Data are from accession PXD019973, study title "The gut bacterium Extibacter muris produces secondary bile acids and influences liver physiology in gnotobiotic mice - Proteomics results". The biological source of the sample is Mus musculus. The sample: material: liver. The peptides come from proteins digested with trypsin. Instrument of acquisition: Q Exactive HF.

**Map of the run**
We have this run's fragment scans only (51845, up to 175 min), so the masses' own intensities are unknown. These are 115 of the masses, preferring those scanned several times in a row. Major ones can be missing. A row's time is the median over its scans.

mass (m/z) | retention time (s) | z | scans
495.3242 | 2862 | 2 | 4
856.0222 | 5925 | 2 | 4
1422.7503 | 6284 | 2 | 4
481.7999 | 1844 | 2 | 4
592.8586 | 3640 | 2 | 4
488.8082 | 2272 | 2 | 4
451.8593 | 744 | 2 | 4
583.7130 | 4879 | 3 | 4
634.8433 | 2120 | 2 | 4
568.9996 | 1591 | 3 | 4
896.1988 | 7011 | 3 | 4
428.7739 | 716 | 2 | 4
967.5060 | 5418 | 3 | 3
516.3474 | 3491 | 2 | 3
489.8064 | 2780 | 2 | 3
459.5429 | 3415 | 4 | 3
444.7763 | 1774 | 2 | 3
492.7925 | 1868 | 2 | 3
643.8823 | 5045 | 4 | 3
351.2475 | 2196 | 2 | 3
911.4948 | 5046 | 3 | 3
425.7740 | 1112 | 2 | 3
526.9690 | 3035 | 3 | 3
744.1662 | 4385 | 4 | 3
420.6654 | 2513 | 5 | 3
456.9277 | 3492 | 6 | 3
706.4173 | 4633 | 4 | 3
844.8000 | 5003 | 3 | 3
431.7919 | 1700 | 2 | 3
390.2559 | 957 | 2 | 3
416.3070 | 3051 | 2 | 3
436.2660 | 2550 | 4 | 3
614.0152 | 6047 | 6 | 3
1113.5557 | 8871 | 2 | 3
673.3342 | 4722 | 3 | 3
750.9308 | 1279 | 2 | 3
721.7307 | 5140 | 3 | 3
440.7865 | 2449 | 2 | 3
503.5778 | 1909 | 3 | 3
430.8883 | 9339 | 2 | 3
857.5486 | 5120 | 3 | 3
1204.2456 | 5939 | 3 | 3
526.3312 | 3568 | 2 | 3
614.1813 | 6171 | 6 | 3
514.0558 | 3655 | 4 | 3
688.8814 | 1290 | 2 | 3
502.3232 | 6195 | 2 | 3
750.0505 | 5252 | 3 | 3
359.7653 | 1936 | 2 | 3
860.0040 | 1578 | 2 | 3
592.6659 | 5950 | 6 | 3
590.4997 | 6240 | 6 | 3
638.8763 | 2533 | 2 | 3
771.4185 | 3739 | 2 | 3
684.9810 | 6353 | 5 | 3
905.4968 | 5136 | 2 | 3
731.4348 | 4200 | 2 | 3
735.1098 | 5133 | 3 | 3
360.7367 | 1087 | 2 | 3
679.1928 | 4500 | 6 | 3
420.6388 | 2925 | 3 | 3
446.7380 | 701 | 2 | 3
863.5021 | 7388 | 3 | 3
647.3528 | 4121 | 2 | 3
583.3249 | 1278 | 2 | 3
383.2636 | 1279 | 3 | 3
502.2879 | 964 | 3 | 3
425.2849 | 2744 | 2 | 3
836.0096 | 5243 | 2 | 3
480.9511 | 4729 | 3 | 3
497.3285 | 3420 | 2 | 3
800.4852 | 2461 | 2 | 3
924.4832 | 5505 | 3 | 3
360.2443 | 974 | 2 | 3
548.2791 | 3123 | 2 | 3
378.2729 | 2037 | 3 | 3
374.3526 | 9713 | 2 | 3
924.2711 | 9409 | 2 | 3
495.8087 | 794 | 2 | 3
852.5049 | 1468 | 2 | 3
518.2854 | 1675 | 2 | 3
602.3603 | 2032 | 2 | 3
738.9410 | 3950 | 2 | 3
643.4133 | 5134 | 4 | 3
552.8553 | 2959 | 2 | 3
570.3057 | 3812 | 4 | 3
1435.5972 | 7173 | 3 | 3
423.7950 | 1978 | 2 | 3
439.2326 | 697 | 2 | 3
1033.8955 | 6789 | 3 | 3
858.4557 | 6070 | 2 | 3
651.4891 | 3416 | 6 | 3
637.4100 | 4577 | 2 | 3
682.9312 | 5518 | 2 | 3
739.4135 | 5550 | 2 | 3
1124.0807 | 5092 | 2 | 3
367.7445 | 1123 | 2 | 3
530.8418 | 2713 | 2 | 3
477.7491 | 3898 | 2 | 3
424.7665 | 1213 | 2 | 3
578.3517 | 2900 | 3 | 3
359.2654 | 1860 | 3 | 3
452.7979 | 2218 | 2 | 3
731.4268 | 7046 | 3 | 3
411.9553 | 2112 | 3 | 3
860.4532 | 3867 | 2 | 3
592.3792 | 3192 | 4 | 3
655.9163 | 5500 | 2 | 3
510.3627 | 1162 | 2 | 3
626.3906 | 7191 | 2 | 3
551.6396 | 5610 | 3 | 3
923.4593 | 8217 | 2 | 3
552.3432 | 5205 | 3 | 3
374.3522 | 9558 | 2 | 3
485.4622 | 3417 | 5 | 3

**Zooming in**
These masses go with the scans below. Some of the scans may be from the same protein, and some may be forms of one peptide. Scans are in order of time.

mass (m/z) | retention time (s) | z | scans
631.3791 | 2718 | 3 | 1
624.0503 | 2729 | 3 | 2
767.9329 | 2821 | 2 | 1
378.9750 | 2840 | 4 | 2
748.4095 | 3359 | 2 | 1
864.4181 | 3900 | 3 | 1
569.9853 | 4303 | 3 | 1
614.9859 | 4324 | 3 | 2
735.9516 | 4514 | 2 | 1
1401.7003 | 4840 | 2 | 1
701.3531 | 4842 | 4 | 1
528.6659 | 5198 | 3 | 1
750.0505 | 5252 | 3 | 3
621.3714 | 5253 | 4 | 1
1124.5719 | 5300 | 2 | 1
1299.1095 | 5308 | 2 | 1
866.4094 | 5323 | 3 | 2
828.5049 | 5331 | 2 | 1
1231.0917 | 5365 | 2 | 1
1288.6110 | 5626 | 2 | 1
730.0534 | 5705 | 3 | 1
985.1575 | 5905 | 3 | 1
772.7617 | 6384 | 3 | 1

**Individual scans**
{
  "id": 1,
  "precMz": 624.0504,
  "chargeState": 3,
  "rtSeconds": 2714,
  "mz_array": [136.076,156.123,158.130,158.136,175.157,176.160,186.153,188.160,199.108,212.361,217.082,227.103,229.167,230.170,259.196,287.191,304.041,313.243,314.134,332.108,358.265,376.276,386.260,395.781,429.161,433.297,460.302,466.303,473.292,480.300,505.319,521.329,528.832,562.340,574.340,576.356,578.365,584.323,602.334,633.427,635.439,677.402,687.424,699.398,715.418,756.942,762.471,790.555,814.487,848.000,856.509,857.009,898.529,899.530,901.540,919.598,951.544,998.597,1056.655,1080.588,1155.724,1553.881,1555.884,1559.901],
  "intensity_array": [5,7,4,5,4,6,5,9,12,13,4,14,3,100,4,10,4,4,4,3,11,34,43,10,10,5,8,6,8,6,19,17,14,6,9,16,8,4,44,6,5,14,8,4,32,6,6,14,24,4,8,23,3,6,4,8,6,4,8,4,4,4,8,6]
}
Best hit: [TMT6plex]-GVSEIVHEGK[TMT6plex]K[TMT6plex]
Reliability: confident
Ion assignments: 217.08 int(SE), 230.17 tag ion, 259.20 a1, 287.19 b1, 358.27 a2, 376.28 y1, 386.26 b2, 395.78 y3 2+, 460.30 y4 2+, 473.29 b3, 528.83 y5 2+, 574.34 a4, 578.37 y6 2+, 584.32 b4-H2O, 602.33 b4, 687.42 a5, 715.42 b5, 790.56 y3, 814.49 b6, 919.60 y4, 951.54 b7, 1056.66 y5, 1080.59 b8, 1155.72 y6

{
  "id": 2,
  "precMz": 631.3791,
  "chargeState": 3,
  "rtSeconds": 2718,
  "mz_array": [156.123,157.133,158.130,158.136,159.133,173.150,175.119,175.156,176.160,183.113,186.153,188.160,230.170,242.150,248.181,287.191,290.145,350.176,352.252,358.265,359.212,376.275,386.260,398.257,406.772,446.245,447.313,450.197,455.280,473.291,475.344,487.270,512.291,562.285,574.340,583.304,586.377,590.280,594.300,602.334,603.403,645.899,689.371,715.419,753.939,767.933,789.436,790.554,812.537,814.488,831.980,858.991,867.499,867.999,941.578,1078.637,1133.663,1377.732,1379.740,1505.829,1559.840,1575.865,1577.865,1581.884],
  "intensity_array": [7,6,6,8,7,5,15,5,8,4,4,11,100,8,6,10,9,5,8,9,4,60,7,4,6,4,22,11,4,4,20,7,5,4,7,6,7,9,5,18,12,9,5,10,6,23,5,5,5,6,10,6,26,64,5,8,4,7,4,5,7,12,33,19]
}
Relative to scan 1, this peptide measures about 21.99 Da heavier. Shared peaks include scan 1's b1, b2, b3, b4, b5, b6, y1 and y3. Shifted by that mass: scan 1's y4 to 941.58, y5 to 1078.64.
Best hit: [TMT6plex]-GVSEIVHEGK[TMT6plex]K[TMT6plex] with a sodium ion in place of a proton (+21.982 Da); the site is not settled
Reliability: fairly confident
Ion assignments: 230.17 tag ion, 287.19 b1, 358.27 a2, 376.28 y1, 386.26 b2, 455.28 b3-H2O, 473.29 b3, 574.34 a4, 602.33 b4, 645.90 y7 2+, 715.42 b5, 753.94 y9 2+, 790.55 y3, 814.49 b6, 941.58 y4, 1078.64 y5

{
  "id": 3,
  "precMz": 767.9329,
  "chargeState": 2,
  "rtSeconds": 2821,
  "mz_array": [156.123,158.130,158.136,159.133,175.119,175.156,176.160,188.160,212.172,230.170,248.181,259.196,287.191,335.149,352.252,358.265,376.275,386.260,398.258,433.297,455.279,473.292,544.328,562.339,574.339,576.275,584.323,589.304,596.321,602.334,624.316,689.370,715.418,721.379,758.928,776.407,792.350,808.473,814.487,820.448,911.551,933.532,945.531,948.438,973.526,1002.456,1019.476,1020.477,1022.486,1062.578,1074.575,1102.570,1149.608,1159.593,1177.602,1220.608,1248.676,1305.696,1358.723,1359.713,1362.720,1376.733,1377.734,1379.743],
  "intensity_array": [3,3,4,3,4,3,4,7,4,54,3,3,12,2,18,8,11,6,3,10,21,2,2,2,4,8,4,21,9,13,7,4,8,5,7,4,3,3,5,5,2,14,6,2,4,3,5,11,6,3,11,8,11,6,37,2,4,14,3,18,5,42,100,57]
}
Best hit: unassigned

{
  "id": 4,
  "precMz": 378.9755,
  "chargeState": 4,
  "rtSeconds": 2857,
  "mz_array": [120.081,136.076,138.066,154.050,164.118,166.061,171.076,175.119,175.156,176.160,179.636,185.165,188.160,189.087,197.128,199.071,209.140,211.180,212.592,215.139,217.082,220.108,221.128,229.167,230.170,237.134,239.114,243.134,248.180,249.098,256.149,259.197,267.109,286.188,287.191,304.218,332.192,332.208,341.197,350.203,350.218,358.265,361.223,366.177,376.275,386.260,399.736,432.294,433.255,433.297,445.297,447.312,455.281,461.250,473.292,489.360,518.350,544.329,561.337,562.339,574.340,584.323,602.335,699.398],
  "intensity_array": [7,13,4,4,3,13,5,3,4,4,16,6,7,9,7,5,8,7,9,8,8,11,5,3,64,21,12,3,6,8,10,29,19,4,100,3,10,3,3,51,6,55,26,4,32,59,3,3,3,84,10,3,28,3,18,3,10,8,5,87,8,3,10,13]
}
Relative to scan 1, this peptide measures about 357.26 Da lighter. The peaks in common include that scan's b1, b2, b3, b4 and y1. Moved by the same mass, divided by the ion's charge: that scan's y3 to 433.30 (y2 here), y4 to 562.34 (y3 here), y5 to 699.40 (y4 here), y5 2+ to 350.20 (y4 2+ here), y6 2+ to 399.74 (y5 2+ here).
Best hit: [TMT6plex]-GVSEIVHEGK[TMT6plex]
Reliability: confident
Ion assignments: 189.09 int(SE-CO), 199.07 int(SE-H2O), 209.14 int(VH-CO), 215.14 int(EI-CO), 217.08 int(SE), 230.17 tag ion, 237.13 int(VH), 239.11 int(HE-CO), 243.13 int(EI), 249.10 int(HE-H2O), 259.20 a1, 267.11 int(HE), 287.19 b1, 341.20 y4-H2O 2+, 350.20 y4 2+, 350.22 int(IVH), 358.27 a2, 366.18 int(VHE), 376.28 y1, 386.26 b2, 399.74 y5 2+, 433.30 y2, 445.30 a3, 455.28 b3-H2O, 473.29 b3, 544.33 y3-H2O, 562.34 y3, 574.34 a4, 584.32 b4-H2O, 602.34 b4, 699.40 y4

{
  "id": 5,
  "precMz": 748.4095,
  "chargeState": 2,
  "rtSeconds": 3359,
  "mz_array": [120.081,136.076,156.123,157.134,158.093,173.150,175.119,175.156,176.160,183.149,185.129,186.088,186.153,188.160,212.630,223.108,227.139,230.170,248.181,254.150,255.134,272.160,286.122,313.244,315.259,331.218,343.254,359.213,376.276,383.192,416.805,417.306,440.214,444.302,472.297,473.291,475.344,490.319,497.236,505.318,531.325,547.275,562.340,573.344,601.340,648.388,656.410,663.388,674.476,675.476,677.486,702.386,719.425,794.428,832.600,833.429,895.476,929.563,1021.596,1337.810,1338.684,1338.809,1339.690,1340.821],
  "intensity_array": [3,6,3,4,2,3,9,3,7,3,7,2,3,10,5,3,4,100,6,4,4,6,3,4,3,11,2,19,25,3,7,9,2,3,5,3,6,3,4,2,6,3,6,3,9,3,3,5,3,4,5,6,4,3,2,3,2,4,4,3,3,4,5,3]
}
Best hit: [TMT6plex]-ELETMTGEK[TMT6plex]
Reliability: confident
Ion assignments: 230.17 tag ion, 331.22 a1, 359.21 b1, 376.28 y1, 444.30 a2, 472.30 b2, 505.32 y2, 562.34 y3, 573.34 a3, 601.34 b3, 663.39 y4, 702.39 b4, 794.43 y5, 833.43 b5, 895.48 y6

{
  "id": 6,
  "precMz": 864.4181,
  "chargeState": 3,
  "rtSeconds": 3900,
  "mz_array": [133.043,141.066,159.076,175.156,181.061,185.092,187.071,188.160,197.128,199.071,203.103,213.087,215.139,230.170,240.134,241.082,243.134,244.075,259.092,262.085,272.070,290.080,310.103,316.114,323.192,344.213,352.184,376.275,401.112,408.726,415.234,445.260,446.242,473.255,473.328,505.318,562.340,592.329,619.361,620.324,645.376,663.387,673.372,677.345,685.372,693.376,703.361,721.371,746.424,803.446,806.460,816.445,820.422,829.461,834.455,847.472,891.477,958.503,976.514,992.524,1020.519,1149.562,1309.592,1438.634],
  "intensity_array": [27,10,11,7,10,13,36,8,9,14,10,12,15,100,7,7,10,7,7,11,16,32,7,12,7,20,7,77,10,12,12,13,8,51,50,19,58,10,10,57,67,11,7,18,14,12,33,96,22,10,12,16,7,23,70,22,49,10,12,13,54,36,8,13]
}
Compared with scan 5, this peptide measures about 1095.43 Da heavier. Shared peaks include that scan's y1, y2, y3 and y4.
Best hit: [TMT6plex]-NEFTLGEEC[Carbamidomethyl]ELETM[Oxidation]TGEK[TMT6plex]
Reliability: fairly confident
Ion assignments: 133.04 immonium C(cam), 141.07 int(TG-H2O), 159.08 int(TG), 187.07 int(GE), 197.13 int(TL-H2O), 215.14 int(TL), 230.17 tag ion, 241.08 int(EE-H2O), 243.13 int(EL), 259.09 int(EE), 262.09 int(EC[Carbamidomethyl]-CO), 272.07 int(EC[Carbamidomethyl]-H2O), 290.08 int(EC[Carbamidomethyl]), 316.11 int(GEE), 323.19 y4-H2O 2+, 344.21 b1, 376.28 y1, 445.26 a2, 473.26 b2, 505.32 y2, 562.34 y3, 592.33 a3, 620.32 b3, 645.38 y4-H2O, 663.39 y4, 693.38 a4, 703.36 b4-H2O, 721.37 b4, 746.42 y5-CH4SO, 806.46 a5, 816.45 b5-H2O, 834.46 b5, 847.47 y6-CH4SO, 891.48 b6, 976.51 y7-CH4SO, 992.52 a7, 1020.52 b7, 1149.56 b8, 1309.59 b9, 1438.63 b10

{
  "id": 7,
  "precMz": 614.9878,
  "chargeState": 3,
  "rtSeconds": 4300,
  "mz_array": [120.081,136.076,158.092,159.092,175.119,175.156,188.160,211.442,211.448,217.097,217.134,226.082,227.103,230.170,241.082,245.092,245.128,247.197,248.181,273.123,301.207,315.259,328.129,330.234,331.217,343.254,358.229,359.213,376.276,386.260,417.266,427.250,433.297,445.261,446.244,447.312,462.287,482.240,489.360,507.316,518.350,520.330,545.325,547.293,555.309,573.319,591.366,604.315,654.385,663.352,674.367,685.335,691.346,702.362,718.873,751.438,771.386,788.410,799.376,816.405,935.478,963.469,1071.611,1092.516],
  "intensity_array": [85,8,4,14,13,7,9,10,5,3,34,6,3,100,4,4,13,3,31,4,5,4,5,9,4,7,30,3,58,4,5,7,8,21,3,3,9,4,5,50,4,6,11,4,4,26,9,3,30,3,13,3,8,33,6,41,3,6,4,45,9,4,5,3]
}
Best hit: [TMT6plex]-QSQENFEPFMK[TMT6plex]
Reliability: confident
Ion assignments: 120.08 immonium F, 217.13 int(PF-CO), 227.10 int(EP), 230.17 tag ion, 245.13 int(PF), 330.23 a1, 358.23 b1, 376.28 y1, 417.27 a2, 427.25 b2-H2O, 445.26 b2, 507.32 y2, 545.33 a3, 555.31 b3-H2O, 573.32 b3, 654.39 y3, 674.37 a4, 685.34 b4-NH3, 702.36 b4, 751.44 y4, 788.41 a5, 799.38 b5-NH3, 816.41 b5, 935.48 a6, 963.47 b6, 1092.52 b7

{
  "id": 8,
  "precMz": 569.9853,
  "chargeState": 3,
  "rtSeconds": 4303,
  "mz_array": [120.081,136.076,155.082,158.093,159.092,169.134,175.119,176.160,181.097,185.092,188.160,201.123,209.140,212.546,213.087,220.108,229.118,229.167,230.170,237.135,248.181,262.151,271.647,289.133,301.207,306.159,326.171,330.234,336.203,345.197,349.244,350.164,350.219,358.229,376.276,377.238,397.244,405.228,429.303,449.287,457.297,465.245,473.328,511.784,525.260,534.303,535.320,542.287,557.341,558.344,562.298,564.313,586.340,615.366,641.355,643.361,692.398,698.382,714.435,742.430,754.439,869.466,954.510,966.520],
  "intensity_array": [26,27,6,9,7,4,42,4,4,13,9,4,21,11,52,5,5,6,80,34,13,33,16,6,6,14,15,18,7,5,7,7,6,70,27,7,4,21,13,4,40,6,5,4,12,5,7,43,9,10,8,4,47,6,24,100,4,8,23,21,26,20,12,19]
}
Best hit: [TMT6plex]-QVEGVPDLVHVMR
Reliability: confident
Ion assignments: 158.09 y1-NH3, 175.12 y1, 185.09 int(PD-CO), 201.12 int(VE-CO), 209.14 int(VH-CO), 213.09 int(PD), 229.12 int(VE), 230.17 tag ion, 237.14 int(VH), 271.65 y4 2+, 289.13 y2-NH3, 306.16 y2, 326.17 int(PDL), 330.23 a1, 336.20 int(VHV), 350.22 int(LVH), 358.23 b1, 405.23 y3, 429.30 a2, 449.29 int(LVHV), 457.30 b2, 465.25 int(DLVH), 525.26 y4-NH3, 542.29 y4, 558.34 a3, 562.30 int(PDLVH), 564.31 p-NH3 3+, 586.34 b3, 615.37 a4, 641.36 y5, 643.36 b4, 714.44 a5, 742.43 b5, 754.44 y6, 869.47 y7, 954.51 b7, 966.52 y8

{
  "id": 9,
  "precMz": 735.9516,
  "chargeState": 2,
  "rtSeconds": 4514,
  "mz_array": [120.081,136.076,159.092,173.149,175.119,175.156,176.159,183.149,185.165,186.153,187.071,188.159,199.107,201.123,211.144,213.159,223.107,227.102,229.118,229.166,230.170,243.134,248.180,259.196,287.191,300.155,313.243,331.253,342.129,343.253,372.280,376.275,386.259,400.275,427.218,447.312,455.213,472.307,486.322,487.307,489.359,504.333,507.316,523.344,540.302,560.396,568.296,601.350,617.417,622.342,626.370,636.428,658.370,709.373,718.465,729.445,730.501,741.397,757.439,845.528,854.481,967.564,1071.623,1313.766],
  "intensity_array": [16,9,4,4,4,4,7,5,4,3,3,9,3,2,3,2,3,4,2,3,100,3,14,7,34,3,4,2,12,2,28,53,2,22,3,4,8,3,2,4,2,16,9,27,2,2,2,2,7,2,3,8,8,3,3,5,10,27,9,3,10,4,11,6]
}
Best hit: [TMT6plex]-GLPEDLIQK[TMT6plex]
Reliability: confident
Ion assignments: 183.15 int(LP-CO), 199.11 int(PE-CO), 201.12 int(DL-CO), 211.14 int(LP), 227.10 int(PE), 229.12 int(DL), 230.17 tag ion, 259.20 a1, 287.19 b1, 342.13 int(PED), 372.28 a2, 376.28 y1, 400.28 b2, 455.21 int(LPED), 486.32 y2-H2O, 487.31 y2-NH3, 504.33 y2, 568.30 int(PEDLI), 617.42 y3, 626.37 b4, 730.50 y4, 741.40 b5, 845.53 y5, 854.48 b6, 967.56 b7, 1071.62 y7

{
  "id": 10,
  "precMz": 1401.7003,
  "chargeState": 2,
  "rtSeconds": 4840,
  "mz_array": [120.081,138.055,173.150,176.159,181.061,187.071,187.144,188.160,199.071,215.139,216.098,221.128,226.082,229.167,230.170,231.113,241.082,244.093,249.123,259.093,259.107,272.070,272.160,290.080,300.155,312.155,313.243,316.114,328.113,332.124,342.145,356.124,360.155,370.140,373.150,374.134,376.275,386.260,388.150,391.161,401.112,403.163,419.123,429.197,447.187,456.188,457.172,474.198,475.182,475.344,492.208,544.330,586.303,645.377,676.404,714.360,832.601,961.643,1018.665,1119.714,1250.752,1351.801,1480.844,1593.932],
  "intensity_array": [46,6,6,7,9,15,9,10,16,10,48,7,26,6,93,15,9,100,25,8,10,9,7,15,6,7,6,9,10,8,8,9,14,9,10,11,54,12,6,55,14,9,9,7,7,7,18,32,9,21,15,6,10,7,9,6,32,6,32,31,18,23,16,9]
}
Best hit: NEFTLGEEC[Carbamidomethyl]ELETMTGEK[TMT6plex]VK[TMT6plex]
Reliability: confident
Ion assignments: 120.08 immonium F, 187.07 int(GE), 187.14 int(TL-CO), 215.14 int(TL), 216.10 a2, 221.13 int(FT-CO), 226.08 b2-H2O, 230.17 tag ion, 231.11 int(FT-H2O), 241.08 int(EE-H2O), 244.09 b2, 249.12 int(FT), 259.09 int(EE), 272.07 int(EC[Carbamidomethyl]-H2O), 272.16 int(TLG), 290.08 int(EC[Carbamidomethyl]), 300.16 int(LGE), 316.11 int(GEE), 373.15 b3-H2O, 374.13 b3-NH3, 376.28 y1, 391.16 b3, 401.11 int(EEC[Carbamidomethyl]-H2O), 403.16 int(C[Carbamidomethyl]EL), 419.12 int(EEC[Carbamidomethyl]), 429.20 int(LGEE), 474.20 b4-H2O, 475.18 b4-NH3, 475.34 y2, 492.21 b4, 544.33 int(GEK[TMT6plex]), 645.38 int(TGEK[TMT6plex]), 832.60 y3, 961.64 y4, 1018.67 y5, 1119.71 y6, 1250.75 y7, 1351.80 y8, 1480.84 y9, 1593.93 y10

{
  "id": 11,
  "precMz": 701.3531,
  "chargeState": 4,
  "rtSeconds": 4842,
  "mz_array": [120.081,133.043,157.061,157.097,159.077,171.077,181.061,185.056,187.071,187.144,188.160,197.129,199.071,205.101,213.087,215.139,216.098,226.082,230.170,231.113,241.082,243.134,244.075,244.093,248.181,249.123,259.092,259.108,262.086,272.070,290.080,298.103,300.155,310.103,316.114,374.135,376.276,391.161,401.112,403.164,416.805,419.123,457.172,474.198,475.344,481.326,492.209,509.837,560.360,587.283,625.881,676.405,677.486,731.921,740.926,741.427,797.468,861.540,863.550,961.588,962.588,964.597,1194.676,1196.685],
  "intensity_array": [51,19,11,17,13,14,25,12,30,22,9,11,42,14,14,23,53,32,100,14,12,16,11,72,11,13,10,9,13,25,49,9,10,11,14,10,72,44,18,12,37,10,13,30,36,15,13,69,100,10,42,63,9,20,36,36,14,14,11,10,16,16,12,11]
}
Same neutral mass as scan 10, in a different charge state and at about the same time. The peaks in common include that scan's b2, b3, b4, y1 and y2.
Best hit: NEFTLGEEC[Carbamidomethyl]ELETMTGEK[TMT6plex]VK[TMT6plex]
Reliability: confident
Ion assignments: 120.08 immonium F, 133.04 immonium C(cam), 159.08 int(TG), 187.07 int(GE), 187.14 int(TL-CO), 197.13 int(TL-H2O), 215.14 int(TL), 216.10 a2, 226.08 b2-H2O, 230.17 tag ion, 231.11 int(FT-H2O), 241.08 int(EE-H2O), 243.13 int(EL), 244.09 b2, 249.12 int(FT), 259.09 int(EE), 262.09 int(EC[Carbamidomethyl]-CO), 272.07 int(EC[Carbamidomethyl]-H2O), 290.08 int(EC[Carbamidomethyl]), 298.10 int(GEE-H2O), 300.16 int(LGE), 316.11 int(GEE), 374.14 b3-NH3, 376.28 y1, 391.16 b3, 401.11 int(EEC[Carbamidomethyl]-H2O), 403.16 int(C[Carbamidomethyl]EL), 416.81 y3 2+, 419.12 int(EEC[Carbamidomethyl]), 474.20 b4-H2O, 475.34 y2, 481.33 y4 2+, 492.21 b4, 509.84 y5 2+, 560.36 y6 2+, 587.28 b5-H2O, 625.88 y7 2+, 676.41 y8 2+, 731.92 y9-H2O 2+, 740.93 y9 2+, 741.43 y9 2+ isotope, 797.47 y10 2+

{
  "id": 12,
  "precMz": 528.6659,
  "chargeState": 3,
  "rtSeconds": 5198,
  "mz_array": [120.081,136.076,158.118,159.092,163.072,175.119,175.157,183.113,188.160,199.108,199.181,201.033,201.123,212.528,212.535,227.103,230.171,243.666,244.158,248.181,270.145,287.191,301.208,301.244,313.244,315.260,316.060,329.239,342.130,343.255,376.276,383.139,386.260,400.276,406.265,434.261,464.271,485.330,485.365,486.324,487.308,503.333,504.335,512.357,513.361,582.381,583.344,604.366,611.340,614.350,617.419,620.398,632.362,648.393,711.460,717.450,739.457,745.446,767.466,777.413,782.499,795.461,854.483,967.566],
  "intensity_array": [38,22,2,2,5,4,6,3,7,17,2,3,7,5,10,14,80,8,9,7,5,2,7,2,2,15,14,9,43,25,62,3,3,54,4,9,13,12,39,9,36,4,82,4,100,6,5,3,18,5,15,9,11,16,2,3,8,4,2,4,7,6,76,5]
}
Relative to scan 9, the neutral mass is about 113.09 Da heavier. Shared peaks include that scan's y1, y2 and y3. Moved by the same mass: that scan's b1 to 400.28 (b2 here), b2 to 513.36 (b3 here), b4 to 739.46 (b5 here), b5 to 854.48 (b6 here), b6 to 967.57 (b7 here).
Best hit: [TMT6plex]-IGLPEDLIQK[TMT6plex]
Reliability: confident
Ion assignments: 199.11 int(PE-CO), 227.10 int(PE), 230.17 tag ion, 244.16 y2-NH3 2+, 315.26 a1, 342.13 int(PED), 343.26 b1, 376.28 y1, 400.28 b2, 485.37 a3, 486.32 y2-H2O, 487.31 y2-NH3, 504.34 y2, 513.36 b3, 617.42 y3, 711.46 a5, 739.46 b5, 854.48 b6, 967.57 b7

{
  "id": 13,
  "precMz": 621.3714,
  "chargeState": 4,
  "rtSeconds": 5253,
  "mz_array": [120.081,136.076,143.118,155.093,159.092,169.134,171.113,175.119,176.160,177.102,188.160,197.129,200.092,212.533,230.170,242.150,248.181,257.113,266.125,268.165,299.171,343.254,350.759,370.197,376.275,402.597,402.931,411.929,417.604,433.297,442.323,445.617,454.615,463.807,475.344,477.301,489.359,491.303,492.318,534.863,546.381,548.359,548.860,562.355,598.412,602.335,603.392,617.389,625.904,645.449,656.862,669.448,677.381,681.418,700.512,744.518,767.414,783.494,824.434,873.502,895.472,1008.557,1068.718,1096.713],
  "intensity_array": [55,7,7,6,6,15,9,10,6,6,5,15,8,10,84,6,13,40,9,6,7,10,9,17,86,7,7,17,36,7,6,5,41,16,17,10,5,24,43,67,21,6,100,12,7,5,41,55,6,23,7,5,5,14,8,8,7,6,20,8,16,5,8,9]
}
Best hit: [TMT6plex]-LK[TMT6plex]PEGLHQLLAGFEDK[TMT6plex]
Reliability: confident
Ion assignments: 120.08 immonium F, 143.12 int(GL-CO), 171.11 int(GL), 230.17 tag ion, 242.15 int(QL), 266.13 int(HQ), 343.25 b1, 350.76 b2 2+, 376.28 y1, 411.93 b7 3+, 454.62 b8 3+, 463.81 b4 2+, 491.30 y2, 492.32 b5 2+, 548.86 b6 2+, 602.34 y3-H2O, 617.39 b7 2+, 681.42 b8 2+, 700.51 b2, 767.41 y4, 824.43 y5, 895.47 y6, 1008.56 y7, 1068.72 a6, 1096.71 b6

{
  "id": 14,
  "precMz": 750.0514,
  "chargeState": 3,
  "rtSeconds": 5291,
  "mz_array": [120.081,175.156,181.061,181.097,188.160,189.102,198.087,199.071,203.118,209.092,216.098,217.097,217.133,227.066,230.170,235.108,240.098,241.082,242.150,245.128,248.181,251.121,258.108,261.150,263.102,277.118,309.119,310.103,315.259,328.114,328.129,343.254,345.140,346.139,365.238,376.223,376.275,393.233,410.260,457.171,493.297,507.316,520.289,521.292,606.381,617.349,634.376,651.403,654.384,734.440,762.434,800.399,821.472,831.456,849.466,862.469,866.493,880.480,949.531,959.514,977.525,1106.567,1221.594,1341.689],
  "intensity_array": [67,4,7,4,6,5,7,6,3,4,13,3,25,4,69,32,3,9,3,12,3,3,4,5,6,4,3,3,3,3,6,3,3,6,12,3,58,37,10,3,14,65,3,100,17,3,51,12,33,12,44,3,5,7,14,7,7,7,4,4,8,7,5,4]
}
Relative to scan 7, the neutral mass is about 405.19 Da heavier. The peaks in common include scan 7's y1, y2 and y3. Shifted by that mass: scan 7's b5 to 1221.59 (b8 here).
Best hit: [TMT6plex]-YQLQSQEN[Deamidated]FEPFMK[TMT6plex]
Reliability: confident
Ion assignments: 120.08 immonium F, 198.09 int(QS-H2O), 216.10 int(QS), 217.13 int(PF-CO), 230.17 tag ion, 235.11 int(N[Deamidated]F-CO), 240.10 int(QE-H2O), 242.15 int(QL), 245.13 int(PF), 258.11 int(QE), 263.10 int(N[Deamidated]F), 277.12 int(FE), 345.14 int(SQE), 365.24 a1, 376.22 y4 2+, 376.28 y1, 393.23 b1, 493.30 a2, 507.32 y2, 521.29 b2, 606.38 a3, 617.35 b3-NH3, 634.38 b3, 654.38 y3, 734.44 a4, 762.43 b4, 821.47 a5, 831.46 b5-H2O, 849.47 b5, 862.47 y5-H2O, 880.48 y5, 949.53 a6, 959.51 b6-H2O, 977.53 b6, 1106.57 b7, 1221.59 b8

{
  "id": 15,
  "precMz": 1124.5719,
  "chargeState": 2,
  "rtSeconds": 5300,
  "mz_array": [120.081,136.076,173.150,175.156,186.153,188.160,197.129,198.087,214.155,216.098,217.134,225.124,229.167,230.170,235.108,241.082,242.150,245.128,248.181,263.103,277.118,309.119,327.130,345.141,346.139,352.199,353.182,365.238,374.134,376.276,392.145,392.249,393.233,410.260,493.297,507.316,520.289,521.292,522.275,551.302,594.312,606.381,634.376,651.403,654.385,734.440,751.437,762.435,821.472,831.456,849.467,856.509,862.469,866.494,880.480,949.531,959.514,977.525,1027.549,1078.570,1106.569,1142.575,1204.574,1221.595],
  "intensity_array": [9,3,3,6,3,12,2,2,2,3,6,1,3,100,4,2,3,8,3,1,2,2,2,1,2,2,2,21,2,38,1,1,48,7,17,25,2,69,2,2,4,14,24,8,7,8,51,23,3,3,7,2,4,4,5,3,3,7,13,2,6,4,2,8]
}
Same neutral mass as scan 14, in a different charge state and at about the same time. Recurring here: that scan's b5, b6, b7, b8, y1, y2, y3 and y5.
Best hit: [TMT6plex]-YQLQSQEN[Deamidated]FEPFMK[TMT6plex]
Reliability: confident
Ion assignments: 120.08 immonium F, 136.08 immonium Y, 198.09 int(QS-H2O), 214.16 int(QL-CO), 216.10 int(QS), 217.13 int(PF-CO), 230.17 tag ion, 235.11 int(N[Deamidated]F-CO), 242.15 int(QL), 245.13 int(PF), 263.10 int(N[Deamidated]F), 277.12 int(FE), 327.13 int(SQE-H2O), 345.14 int(SQE), 365.24 a1, 374.13 int(EN[Deamidated]F-H2O), 376.28 y1, 392.15 int(EN[Deamidated]F), 393.23 b1, 493.30 a2, 507.32 y2, 521.29 b2, 606.38 a3, 634.38 b3, 654.39 y3, 734.44 a4, 751.44 y4, 762.44 b4, 821.47 a5, 831.46 b5-H2O, 849.47 b5, 862.47 y5-H2O, 880.48 y5, 949.53 a6, 959.51 b6-H2O, 977.53 b6, 1027.55 y6, 1078.57 a7, 1106.57 b7, 1142.58 y7, 1204.57 b8-NH3, 1221.60 b8

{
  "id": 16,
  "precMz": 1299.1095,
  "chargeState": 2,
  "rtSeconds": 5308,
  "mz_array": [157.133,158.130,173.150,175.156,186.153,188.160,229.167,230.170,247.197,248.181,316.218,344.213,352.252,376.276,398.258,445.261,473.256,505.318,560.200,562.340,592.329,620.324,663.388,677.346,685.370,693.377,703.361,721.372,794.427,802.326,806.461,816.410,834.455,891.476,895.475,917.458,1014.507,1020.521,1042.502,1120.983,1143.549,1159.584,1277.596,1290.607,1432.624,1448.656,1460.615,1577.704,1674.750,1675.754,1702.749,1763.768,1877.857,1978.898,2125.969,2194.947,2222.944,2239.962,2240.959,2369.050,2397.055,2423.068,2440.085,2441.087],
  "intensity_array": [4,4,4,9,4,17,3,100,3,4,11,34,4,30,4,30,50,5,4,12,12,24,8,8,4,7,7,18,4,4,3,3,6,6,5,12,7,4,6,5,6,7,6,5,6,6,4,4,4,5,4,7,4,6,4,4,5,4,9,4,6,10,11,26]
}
Against scan 6, this peptide measures about 5.97 Da heavier. Recurring here: that scan's b4, b5, b6, b7, y1, y2, y3 and y4.
Best hit: [TMT6plex]-NEFTLGEEC[Carbamidomethyl]ELETMTGEK[TMT6plex] + a sodium ion in place of a proton (+21.982 Da) (site open)
Reliability: fairly confident
Ion assignments: 230.17 tag ion, 316.22 a1, 344.21 b1, 376.28 y1, 445.26 a2, 473.26 b2, 505.32 y2, 562.34 y3, 592.33 a3, 620.32 b3, 663.39 y4, 693.38 a4, 703.36 b4-H2O, 721.37 b4, 794.43 y5, 806.46 a5, 834.46 b5, 891.48 b6, 895.48 y6, 1020.52 b7, 1159.58 y8, 1290.61 p-NH3 2+, 1448.66 y10, 1577.70 y11, 1674.75 a12, 1675.75 a12 isotope, 1702.75 b12, 1763.77 y13

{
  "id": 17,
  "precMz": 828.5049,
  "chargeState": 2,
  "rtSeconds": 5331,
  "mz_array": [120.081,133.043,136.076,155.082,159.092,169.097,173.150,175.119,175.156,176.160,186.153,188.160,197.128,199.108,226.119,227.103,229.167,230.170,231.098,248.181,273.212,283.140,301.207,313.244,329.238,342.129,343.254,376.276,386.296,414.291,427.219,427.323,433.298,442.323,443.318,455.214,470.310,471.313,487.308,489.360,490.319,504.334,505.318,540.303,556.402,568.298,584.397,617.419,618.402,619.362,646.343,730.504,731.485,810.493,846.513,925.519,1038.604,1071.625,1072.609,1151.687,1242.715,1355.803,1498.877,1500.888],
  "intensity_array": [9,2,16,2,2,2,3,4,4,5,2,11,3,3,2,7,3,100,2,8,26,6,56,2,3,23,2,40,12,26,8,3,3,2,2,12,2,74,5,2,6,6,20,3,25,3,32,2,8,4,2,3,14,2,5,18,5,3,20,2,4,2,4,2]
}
Best hit: [TMT6plex]-AIGLPEDLIQ[Deamidated]K[TMT6plex]
Reliability: confident
Ion assignments: 199.11 int(PE-CO), 227.10 int(PE), 230.17 tag ion, 273.21 a1, 301.21 b1, 342.13 int(PED), 376.28 y1, 386.30 a2, 414.29 b2, 443.32 a3, 455.21 int(LPED), 471.31 b3, 487.31 y2-H2O, 505.32 y2, 556.40 a4, 568.30 int(PEDLI), 584.40 b4, 618.40 y3, 731.49 y4, 810.49 b6, 846.51 y5, 925.52 b7, 1038.60 b8, 1072.61 y7, 1151.69 b9, 1242.72 y9, 1355.80 y10

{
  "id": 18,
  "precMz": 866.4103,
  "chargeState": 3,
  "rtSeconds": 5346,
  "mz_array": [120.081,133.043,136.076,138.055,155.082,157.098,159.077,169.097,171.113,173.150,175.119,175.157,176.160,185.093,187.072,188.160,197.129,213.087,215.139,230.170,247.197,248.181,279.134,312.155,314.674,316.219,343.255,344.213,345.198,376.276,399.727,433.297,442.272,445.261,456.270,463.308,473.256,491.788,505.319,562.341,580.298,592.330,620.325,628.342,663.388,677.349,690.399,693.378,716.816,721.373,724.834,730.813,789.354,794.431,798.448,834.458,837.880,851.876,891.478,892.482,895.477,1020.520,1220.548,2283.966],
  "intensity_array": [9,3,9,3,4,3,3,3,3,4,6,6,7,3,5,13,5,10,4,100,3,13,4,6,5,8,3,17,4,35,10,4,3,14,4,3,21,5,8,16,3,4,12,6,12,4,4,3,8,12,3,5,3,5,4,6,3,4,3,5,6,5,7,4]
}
Same neutral mass as scan 16, in a different charge state. The peaks in common include scan 16's b6, b7, y1, y2, y3, y4, y5 and y6.
Best hit: [TMT6plex]-NEFTLGEEC[Carbamidomethyl]ELETMTGEK[TMT6plex] with a sodium ion in place of a proton (+21.982 Da); the site is not settled
Reliability: fairly confident
Ion assignments: 120.08 immonium F, 133.04 immonium C(cam), 230.17 tag ion, 316.22 a1, 344.21 b1, 376.28 y1, 445.26 a2, 473.26 b2, 505.32 y2, 562.34 y3, 580.30 y8 2+, 592.33 a3, 620.33 b3, 663.39 y4, 693.38 a4, 721.37 b4, 724.83 y10 2+, 789.35 y11 2+, 794.43 y5, 834.46 b5, 891.48 b6, 895.48 y6, 1020.52 b7

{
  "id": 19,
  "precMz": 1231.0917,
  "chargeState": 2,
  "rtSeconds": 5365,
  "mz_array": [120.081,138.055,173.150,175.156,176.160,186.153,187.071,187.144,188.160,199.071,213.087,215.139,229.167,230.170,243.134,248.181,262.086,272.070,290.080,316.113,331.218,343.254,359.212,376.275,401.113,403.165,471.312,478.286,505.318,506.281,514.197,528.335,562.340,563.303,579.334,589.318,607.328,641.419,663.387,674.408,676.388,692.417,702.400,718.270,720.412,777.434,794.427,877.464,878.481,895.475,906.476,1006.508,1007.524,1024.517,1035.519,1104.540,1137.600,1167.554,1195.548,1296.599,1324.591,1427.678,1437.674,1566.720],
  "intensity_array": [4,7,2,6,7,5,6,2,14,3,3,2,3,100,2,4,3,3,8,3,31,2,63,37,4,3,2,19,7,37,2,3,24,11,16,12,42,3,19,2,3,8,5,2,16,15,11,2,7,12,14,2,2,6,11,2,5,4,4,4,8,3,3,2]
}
Relative to scan 5, this peptide measures about 965.36 Da heavier. The peaks in common include scan 5's b1, y1, y2, y3, y4, y5 and y6. Shifted by that mass: that scan's b2 to 1437.67 (b10 here), b3 to 1566.72 (b11 here).
Best hit: [TMT6plex]-EFTLGEEC[Carbamidomethyl]ELETMTGEK[TMT6plex]
Reliability: confident
Ion assignments: 120.08 immonium F, 187.07 int(GE), 187.14 int(TL-CO), 215.14 int(TL), 230.17 tag ion, 243.13 int(EL), 262.09 int(EC[Carbamidomethyl]-CO), 272.07 int(EC[Carbamidomethyl]-H2O), 290.08 int(EC[Carbamidomethyl]), 316.11 int(GEE), 331.22 a1, 359.21 b1, 376.28 y1, 403.17 int(C[Carbamidomethyl]EL), 478.29 a2, 505.32 y2, 506.28 b2, 562.34 y3, 579.33 a3, 589.32 b3-H2O, 607.33 b3, 663.39 y4, 692.42 a4, 702.40 b4-H2O, 720.41 b4, 777.43 b5, 794.43 y5, 877.46 y6-H2O, 878.48 a6, 895.48 y6, 906.48 b6, 1006.51 y7-H2O, 1007.52 a7, 1024.52 y7, 1035.52 b7, 1137.60 y8, 1167.55 a8, 1195.55 b8, 1296.60 a9, 1324.59 b9, 1437.67 b10, 1566.72 b11

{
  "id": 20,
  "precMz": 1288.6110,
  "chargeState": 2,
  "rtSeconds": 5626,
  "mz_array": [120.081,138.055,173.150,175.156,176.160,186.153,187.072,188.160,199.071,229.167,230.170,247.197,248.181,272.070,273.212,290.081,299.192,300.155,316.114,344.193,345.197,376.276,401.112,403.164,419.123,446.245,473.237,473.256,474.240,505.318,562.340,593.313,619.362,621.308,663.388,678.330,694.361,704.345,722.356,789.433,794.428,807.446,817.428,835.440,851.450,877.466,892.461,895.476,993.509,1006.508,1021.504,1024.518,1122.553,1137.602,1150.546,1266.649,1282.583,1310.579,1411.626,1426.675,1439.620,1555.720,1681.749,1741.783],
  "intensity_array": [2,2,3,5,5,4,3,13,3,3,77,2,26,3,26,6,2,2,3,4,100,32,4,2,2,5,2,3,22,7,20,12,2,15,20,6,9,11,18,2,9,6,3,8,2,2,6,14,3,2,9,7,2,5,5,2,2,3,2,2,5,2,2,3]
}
Relative to scan 6, this peptide measures about 15.03 Da lighter. The peaks in common include that scan's y1, y2, y3 and y4.
Best hit: [TMT6plex]-N[Deamidated]EFTLGEEC[Carbamidomethyl]ELETMTGEK[TMT6plex]
Reliability: confident
Ion assignments: 120.08 immonium F, 187.07 int(GE), 230.17 tag ion, 272.07 int(EC[Carbamidomethyl]-H2O), 290.08 int(EC[Carbamidomethyl]), 300.16 int(LGE), 316.11 int(GEE), 345.20 b1, 376.28 y1, 401.11 int(EEC[Carbamidomethyl]-H2O), 403.16 int(C[Carbamidomethyl]EL), 419.12 int(EEC[Carbamidomethyl]), 446.25 a2, 474.24 b2, 505.32 y2, 562.34 y3, 593.31 a3, 621.31 b3, 663.39 y4, 694.36 a4, 704.35 b4-H2O, 722.36 b4, 794.43 y5, 807.45 a5, 817.43 b5-H2O, 835.44 b5, 877.47 y6-H2O, 892.46 b6, 895.48 y6, 993.51 a7, 1006.51 y7-H2O, 1021.50 b7, 1024.52 y7, 1122.55 a8, 1137.60 y8, 1150.55 b8, 1266.65 y9, 1282.58 a9, 1310.58 b9, 1411.63 a10, 1426.68 y10, 1439.62 b10, 1555.72 y11, 1681.75 b12, 1741.78 y13

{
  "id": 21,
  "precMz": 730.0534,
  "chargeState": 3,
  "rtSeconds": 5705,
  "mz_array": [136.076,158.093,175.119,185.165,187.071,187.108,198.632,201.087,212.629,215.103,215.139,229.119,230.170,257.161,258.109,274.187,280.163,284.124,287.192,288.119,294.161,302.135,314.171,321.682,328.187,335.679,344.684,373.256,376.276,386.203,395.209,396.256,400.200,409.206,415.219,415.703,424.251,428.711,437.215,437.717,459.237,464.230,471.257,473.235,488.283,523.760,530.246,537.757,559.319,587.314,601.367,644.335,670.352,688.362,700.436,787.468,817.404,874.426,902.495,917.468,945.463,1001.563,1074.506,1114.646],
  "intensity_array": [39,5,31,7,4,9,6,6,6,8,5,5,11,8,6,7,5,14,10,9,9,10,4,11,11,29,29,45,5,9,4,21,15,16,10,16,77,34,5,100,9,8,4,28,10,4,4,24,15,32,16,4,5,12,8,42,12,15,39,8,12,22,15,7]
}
Best hit: [TMT6plex]-GHYTEGAELVDSVLDVVR
Reliability: confident
Ion assignments: 136.08 immonium Y, 158.09 y1-NH3, 175.12 y1, 187.07 int(EG), 187.11 int(SV), 201.09 int(AE), 212.63 b2 2+, 215.10 int(VD), 229.12 int(LD), 230.17 tag ion, 257.16 y2-NH3, 258.11 int(EGA), 274.19 y2, 284.12 int(VDS-H2O), 287.19 b1, 288.12 int(TEG), 294.16 b3 2+, 302.14 int(VDS), 314.17 int(AEL), 328.19 int(LVD), 335.68 b4-H2O 2+, 344.68 b4 2+, 373.26 y3, 396.26 a2, 400.20 b5-H2O 2+, 409.21 b5 2+, 415.22 int(LVDS), 424.25 b2, 428.71 b6-H2O 2+, 437.72 b6 2+, 464.23 b7-H2O 2+, 471.26 y4-NH3, 473.24 b7 2+, 488.28 y4, 537.76 b8 2+, 559.32 a3, 587.31 b3, 601.37 y5, 670.35 b4-H2O, 688.36 b4, 700.44 y6, 787.47 y7, 817.40 b5, 874.43 b6, 902.50 y8, 917.47 a7, 945.46 b7, 1001.56 y9, 1074.51 b8, 1114.65 y10

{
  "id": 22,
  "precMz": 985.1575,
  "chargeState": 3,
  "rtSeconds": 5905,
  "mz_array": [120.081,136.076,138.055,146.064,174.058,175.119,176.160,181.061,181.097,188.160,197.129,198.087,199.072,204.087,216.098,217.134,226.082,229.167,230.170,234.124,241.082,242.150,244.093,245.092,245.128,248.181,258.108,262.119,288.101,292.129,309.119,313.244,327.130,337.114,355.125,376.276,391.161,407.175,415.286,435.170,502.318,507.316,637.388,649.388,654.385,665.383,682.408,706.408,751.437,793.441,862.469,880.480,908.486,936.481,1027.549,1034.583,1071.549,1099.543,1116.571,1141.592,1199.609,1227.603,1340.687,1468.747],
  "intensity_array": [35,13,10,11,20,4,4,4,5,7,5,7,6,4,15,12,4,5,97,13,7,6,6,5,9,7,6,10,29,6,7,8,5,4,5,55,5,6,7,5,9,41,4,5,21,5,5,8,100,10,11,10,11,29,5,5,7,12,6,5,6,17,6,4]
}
Relative to scan 7, the neutral mass is about 1110.51 Da heavier. Shared peaks include scan 7's y1, y2, y3 and y4. Moved by the same mass: scan 7's b1 to 1468.75 (b10 here).
Best hit: [Acetyl]-MNFSGK[TMT6plex]YQLQSQENFEPFMK[TMT6plex]
Reliability: confident
Ion assignments: 120.08 immonium F, 136.08 immonium Y, 146.06 a1, 174.06 b1, 198.09 int(QS-H2O), 216.10 int(QS), 217.13 int(PF-CO), 226.08 int(EN-H2O), 230.17 tag ion, 234.12 int(NF-CO), 242.15 int(QL), 244.09 int(EN), 245.13 int(PF), 258.11 int(QE), 262.12 int(NF), 288.10 b2, 292.13 int(YQ), 376.28 y1, 391.16 int(ENF), 407.18 a3, 415.29 int(GK[TMT6plex]), 435.17 b3, 502.32 int(SGK[TMT6plex]), 507.32 y2, 649.39 int(K[TMT6plex]YQ), 654.39 y3, 665.38 int(SGK[TMT6plex]Y), 706.41 int(GK[TMT6plex]YQ), 751.44 y4, 862.47 y5-H2O, 880.48 y5, 908.49 a6, 936.48 b6, 1027.55 y6, 1071.55 a7, 1099.54 b7, 1141.59 y7, 1199.61 a8, 1227.60 b8, 1340.69 b9, 1468.75 b10

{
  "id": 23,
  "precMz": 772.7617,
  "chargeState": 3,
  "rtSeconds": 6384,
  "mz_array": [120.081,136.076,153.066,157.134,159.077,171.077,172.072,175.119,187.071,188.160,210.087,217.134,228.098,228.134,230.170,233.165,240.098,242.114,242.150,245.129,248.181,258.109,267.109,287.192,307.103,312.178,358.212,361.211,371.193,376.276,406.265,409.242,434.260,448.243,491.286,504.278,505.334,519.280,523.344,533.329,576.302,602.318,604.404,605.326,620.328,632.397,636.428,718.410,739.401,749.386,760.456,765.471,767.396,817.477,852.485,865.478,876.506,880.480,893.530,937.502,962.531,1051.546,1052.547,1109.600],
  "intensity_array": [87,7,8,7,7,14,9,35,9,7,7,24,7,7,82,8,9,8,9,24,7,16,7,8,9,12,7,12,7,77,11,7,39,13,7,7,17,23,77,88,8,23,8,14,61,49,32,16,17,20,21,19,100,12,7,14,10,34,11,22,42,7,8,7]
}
Best hit: [TMT6plex]-MSATFIGNSTAIQELFK[TMT6plex]
Reliability: fairly confident
Ion assignments: 120.08 immonium F, 159.08 int(SA), 172.07 int(GN), 230.17 tag ion, 240.10 int(QE-H2O), 242.15 int(IQ), 258.11 int(QE), 361.21 b1, 371.19 int(IQE), 376.28 y1, 448.24 b2, 491.29 a3, 505.33 y2-H2O, 519.28 b3, 523.34 y2, 602.32 b4-H2O, 620.33 b4, 636.43 y3, 739.40 a5, 749.39 b5-H2O, 765.47 y4, 767.40 b5, 852.49 a6, 876.51 y5-NH3, 880.48 b6, 893.53 y5, 937.50 b7, 1051.55 b8, 1052.55 b8 isotope

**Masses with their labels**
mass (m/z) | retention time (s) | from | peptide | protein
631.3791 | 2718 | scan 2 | [TMT6plex]-GVSEIVHEGK[TMT6plex]K[TMT6plex] + a sodium ion in place of a proton (+21.982 Da) (site open) | Fabp1
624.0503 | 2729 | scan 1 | [TMT6plex]-GVSEIVHEGK[TMT6plex]K[TMT6plex] | Fabp1
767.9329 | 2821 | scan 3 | unassigned | -
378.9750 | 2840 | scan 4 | [TMT6plex]-GVSEIVHEGK[TMT6plex] | Fabp1
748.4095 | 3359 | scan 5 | [TMT6plex]-ELETMTGEK[TMT6plex] | Fabp1
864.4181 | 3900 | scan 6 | [TMT6plex]-NEFTLGEEC[Carbamidomethyl]ELETM[Oxidation]TGEK[TMT6plex] | Fabp1
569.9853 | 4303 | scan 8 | [TMT6plex]-QVEGVPDLVHVMR | Ppm1a
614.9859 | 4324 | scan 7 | [TMT6plex]-QSQENFEPFMK[TMT6plex] | Fabp1
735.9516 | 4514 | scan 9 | [TMT6plex]-GLPEDLIQK[TMT6plex] | Fabp1
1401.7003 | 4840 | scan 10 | NEFTLGEEC[Carbamidomethyl]ELETMTGEK[TMT6plex]VK[TMT6plex] | Fabp1
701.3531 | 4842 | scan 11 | NEFTLGEEC[Carbamidomethyl]ELETMTGEK[TMT6plex]VK[TMT6plex] | Fabp1
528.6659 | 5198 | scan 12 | [TMT6plex]-IGLPEDLIQK[TMT6plex] | Fabp1
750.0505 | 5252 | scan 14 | [TMT6plex]-YQLQSQEN[Deamidated]FEPFMK[TMT6plex] | Fabp1
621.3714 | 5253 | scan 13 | [TMT6plex]-LK[TMT6plex]PEGLHQLLAGFEDK[TMT6plex] | Itpa
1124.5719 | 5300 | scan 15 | [TMT6plex]-YQLQSQEN[Deamidated]FEPFMK[TMT6plex] | Fabp1
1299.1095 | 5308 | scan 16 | [TMT6plex]-NEFTLGEEC[Carbamidomethyl]ELETMTGEK[TMT6plex] plus a sodium ion in place of a proton (+21.982 Da), site not determined | Fabp1
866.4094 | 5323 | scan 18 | [TMT6plex]-NEFTLGEEC[Carbamidomethyl]ELETMTGEK[TMT6plex] with a sodium ion in place of a proton (+21.982 Da) (unlocalised) | Fabp1
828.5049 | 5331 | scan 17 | [TMT6plex]-AIGLPEDLIQ[Deamidated]K[TMT6plex] | Fabp1
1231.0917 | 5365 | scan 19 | [TMT6plex]-EFTLGEEC[Carbamidomethyl]ELETMTGEK[TMT6plex] | Fabp1
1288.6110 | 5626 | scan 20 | [TMT6plex]-N[Deamidated]EFTLGEEC[Carbamidomethyl]ELETMTGEK[TMT6plex] | Fabp1
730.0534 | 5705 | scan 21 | [TMT6plex]-GHYTEGAELVDSVLDVVR | Tubb4b (or a close relative)
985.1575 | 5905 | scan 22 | [Acetyl]-MNFSGK[TMT6plex]YQLQSQENFEPFMK[TMT6plex] | Fabp1
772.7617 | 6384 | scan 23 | [TMT6plex]-MSATFIGNSTAIQELFK[TMT6plex] | Tubb4b (or a close relative)

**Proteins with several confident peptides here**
- Scans 1, 2, 4, 5, 6, 7, 9, 10, 11, 12, 14, 15, 16, 17, 18, 19, 20 and 22: 12 peptides of Fatty acid-binding protein, liver (Fabp1, P12710). These scans cover residues 1-31, 37-47 and 61-80 of its 127 residues.
- Scans 21 and 23: 2 peptides of Tubulin beta-4B chain (Tubb4b, P68372). These scans cover residues 104-121 and 363-379 of its 445 residues. Each could also come from a close relative.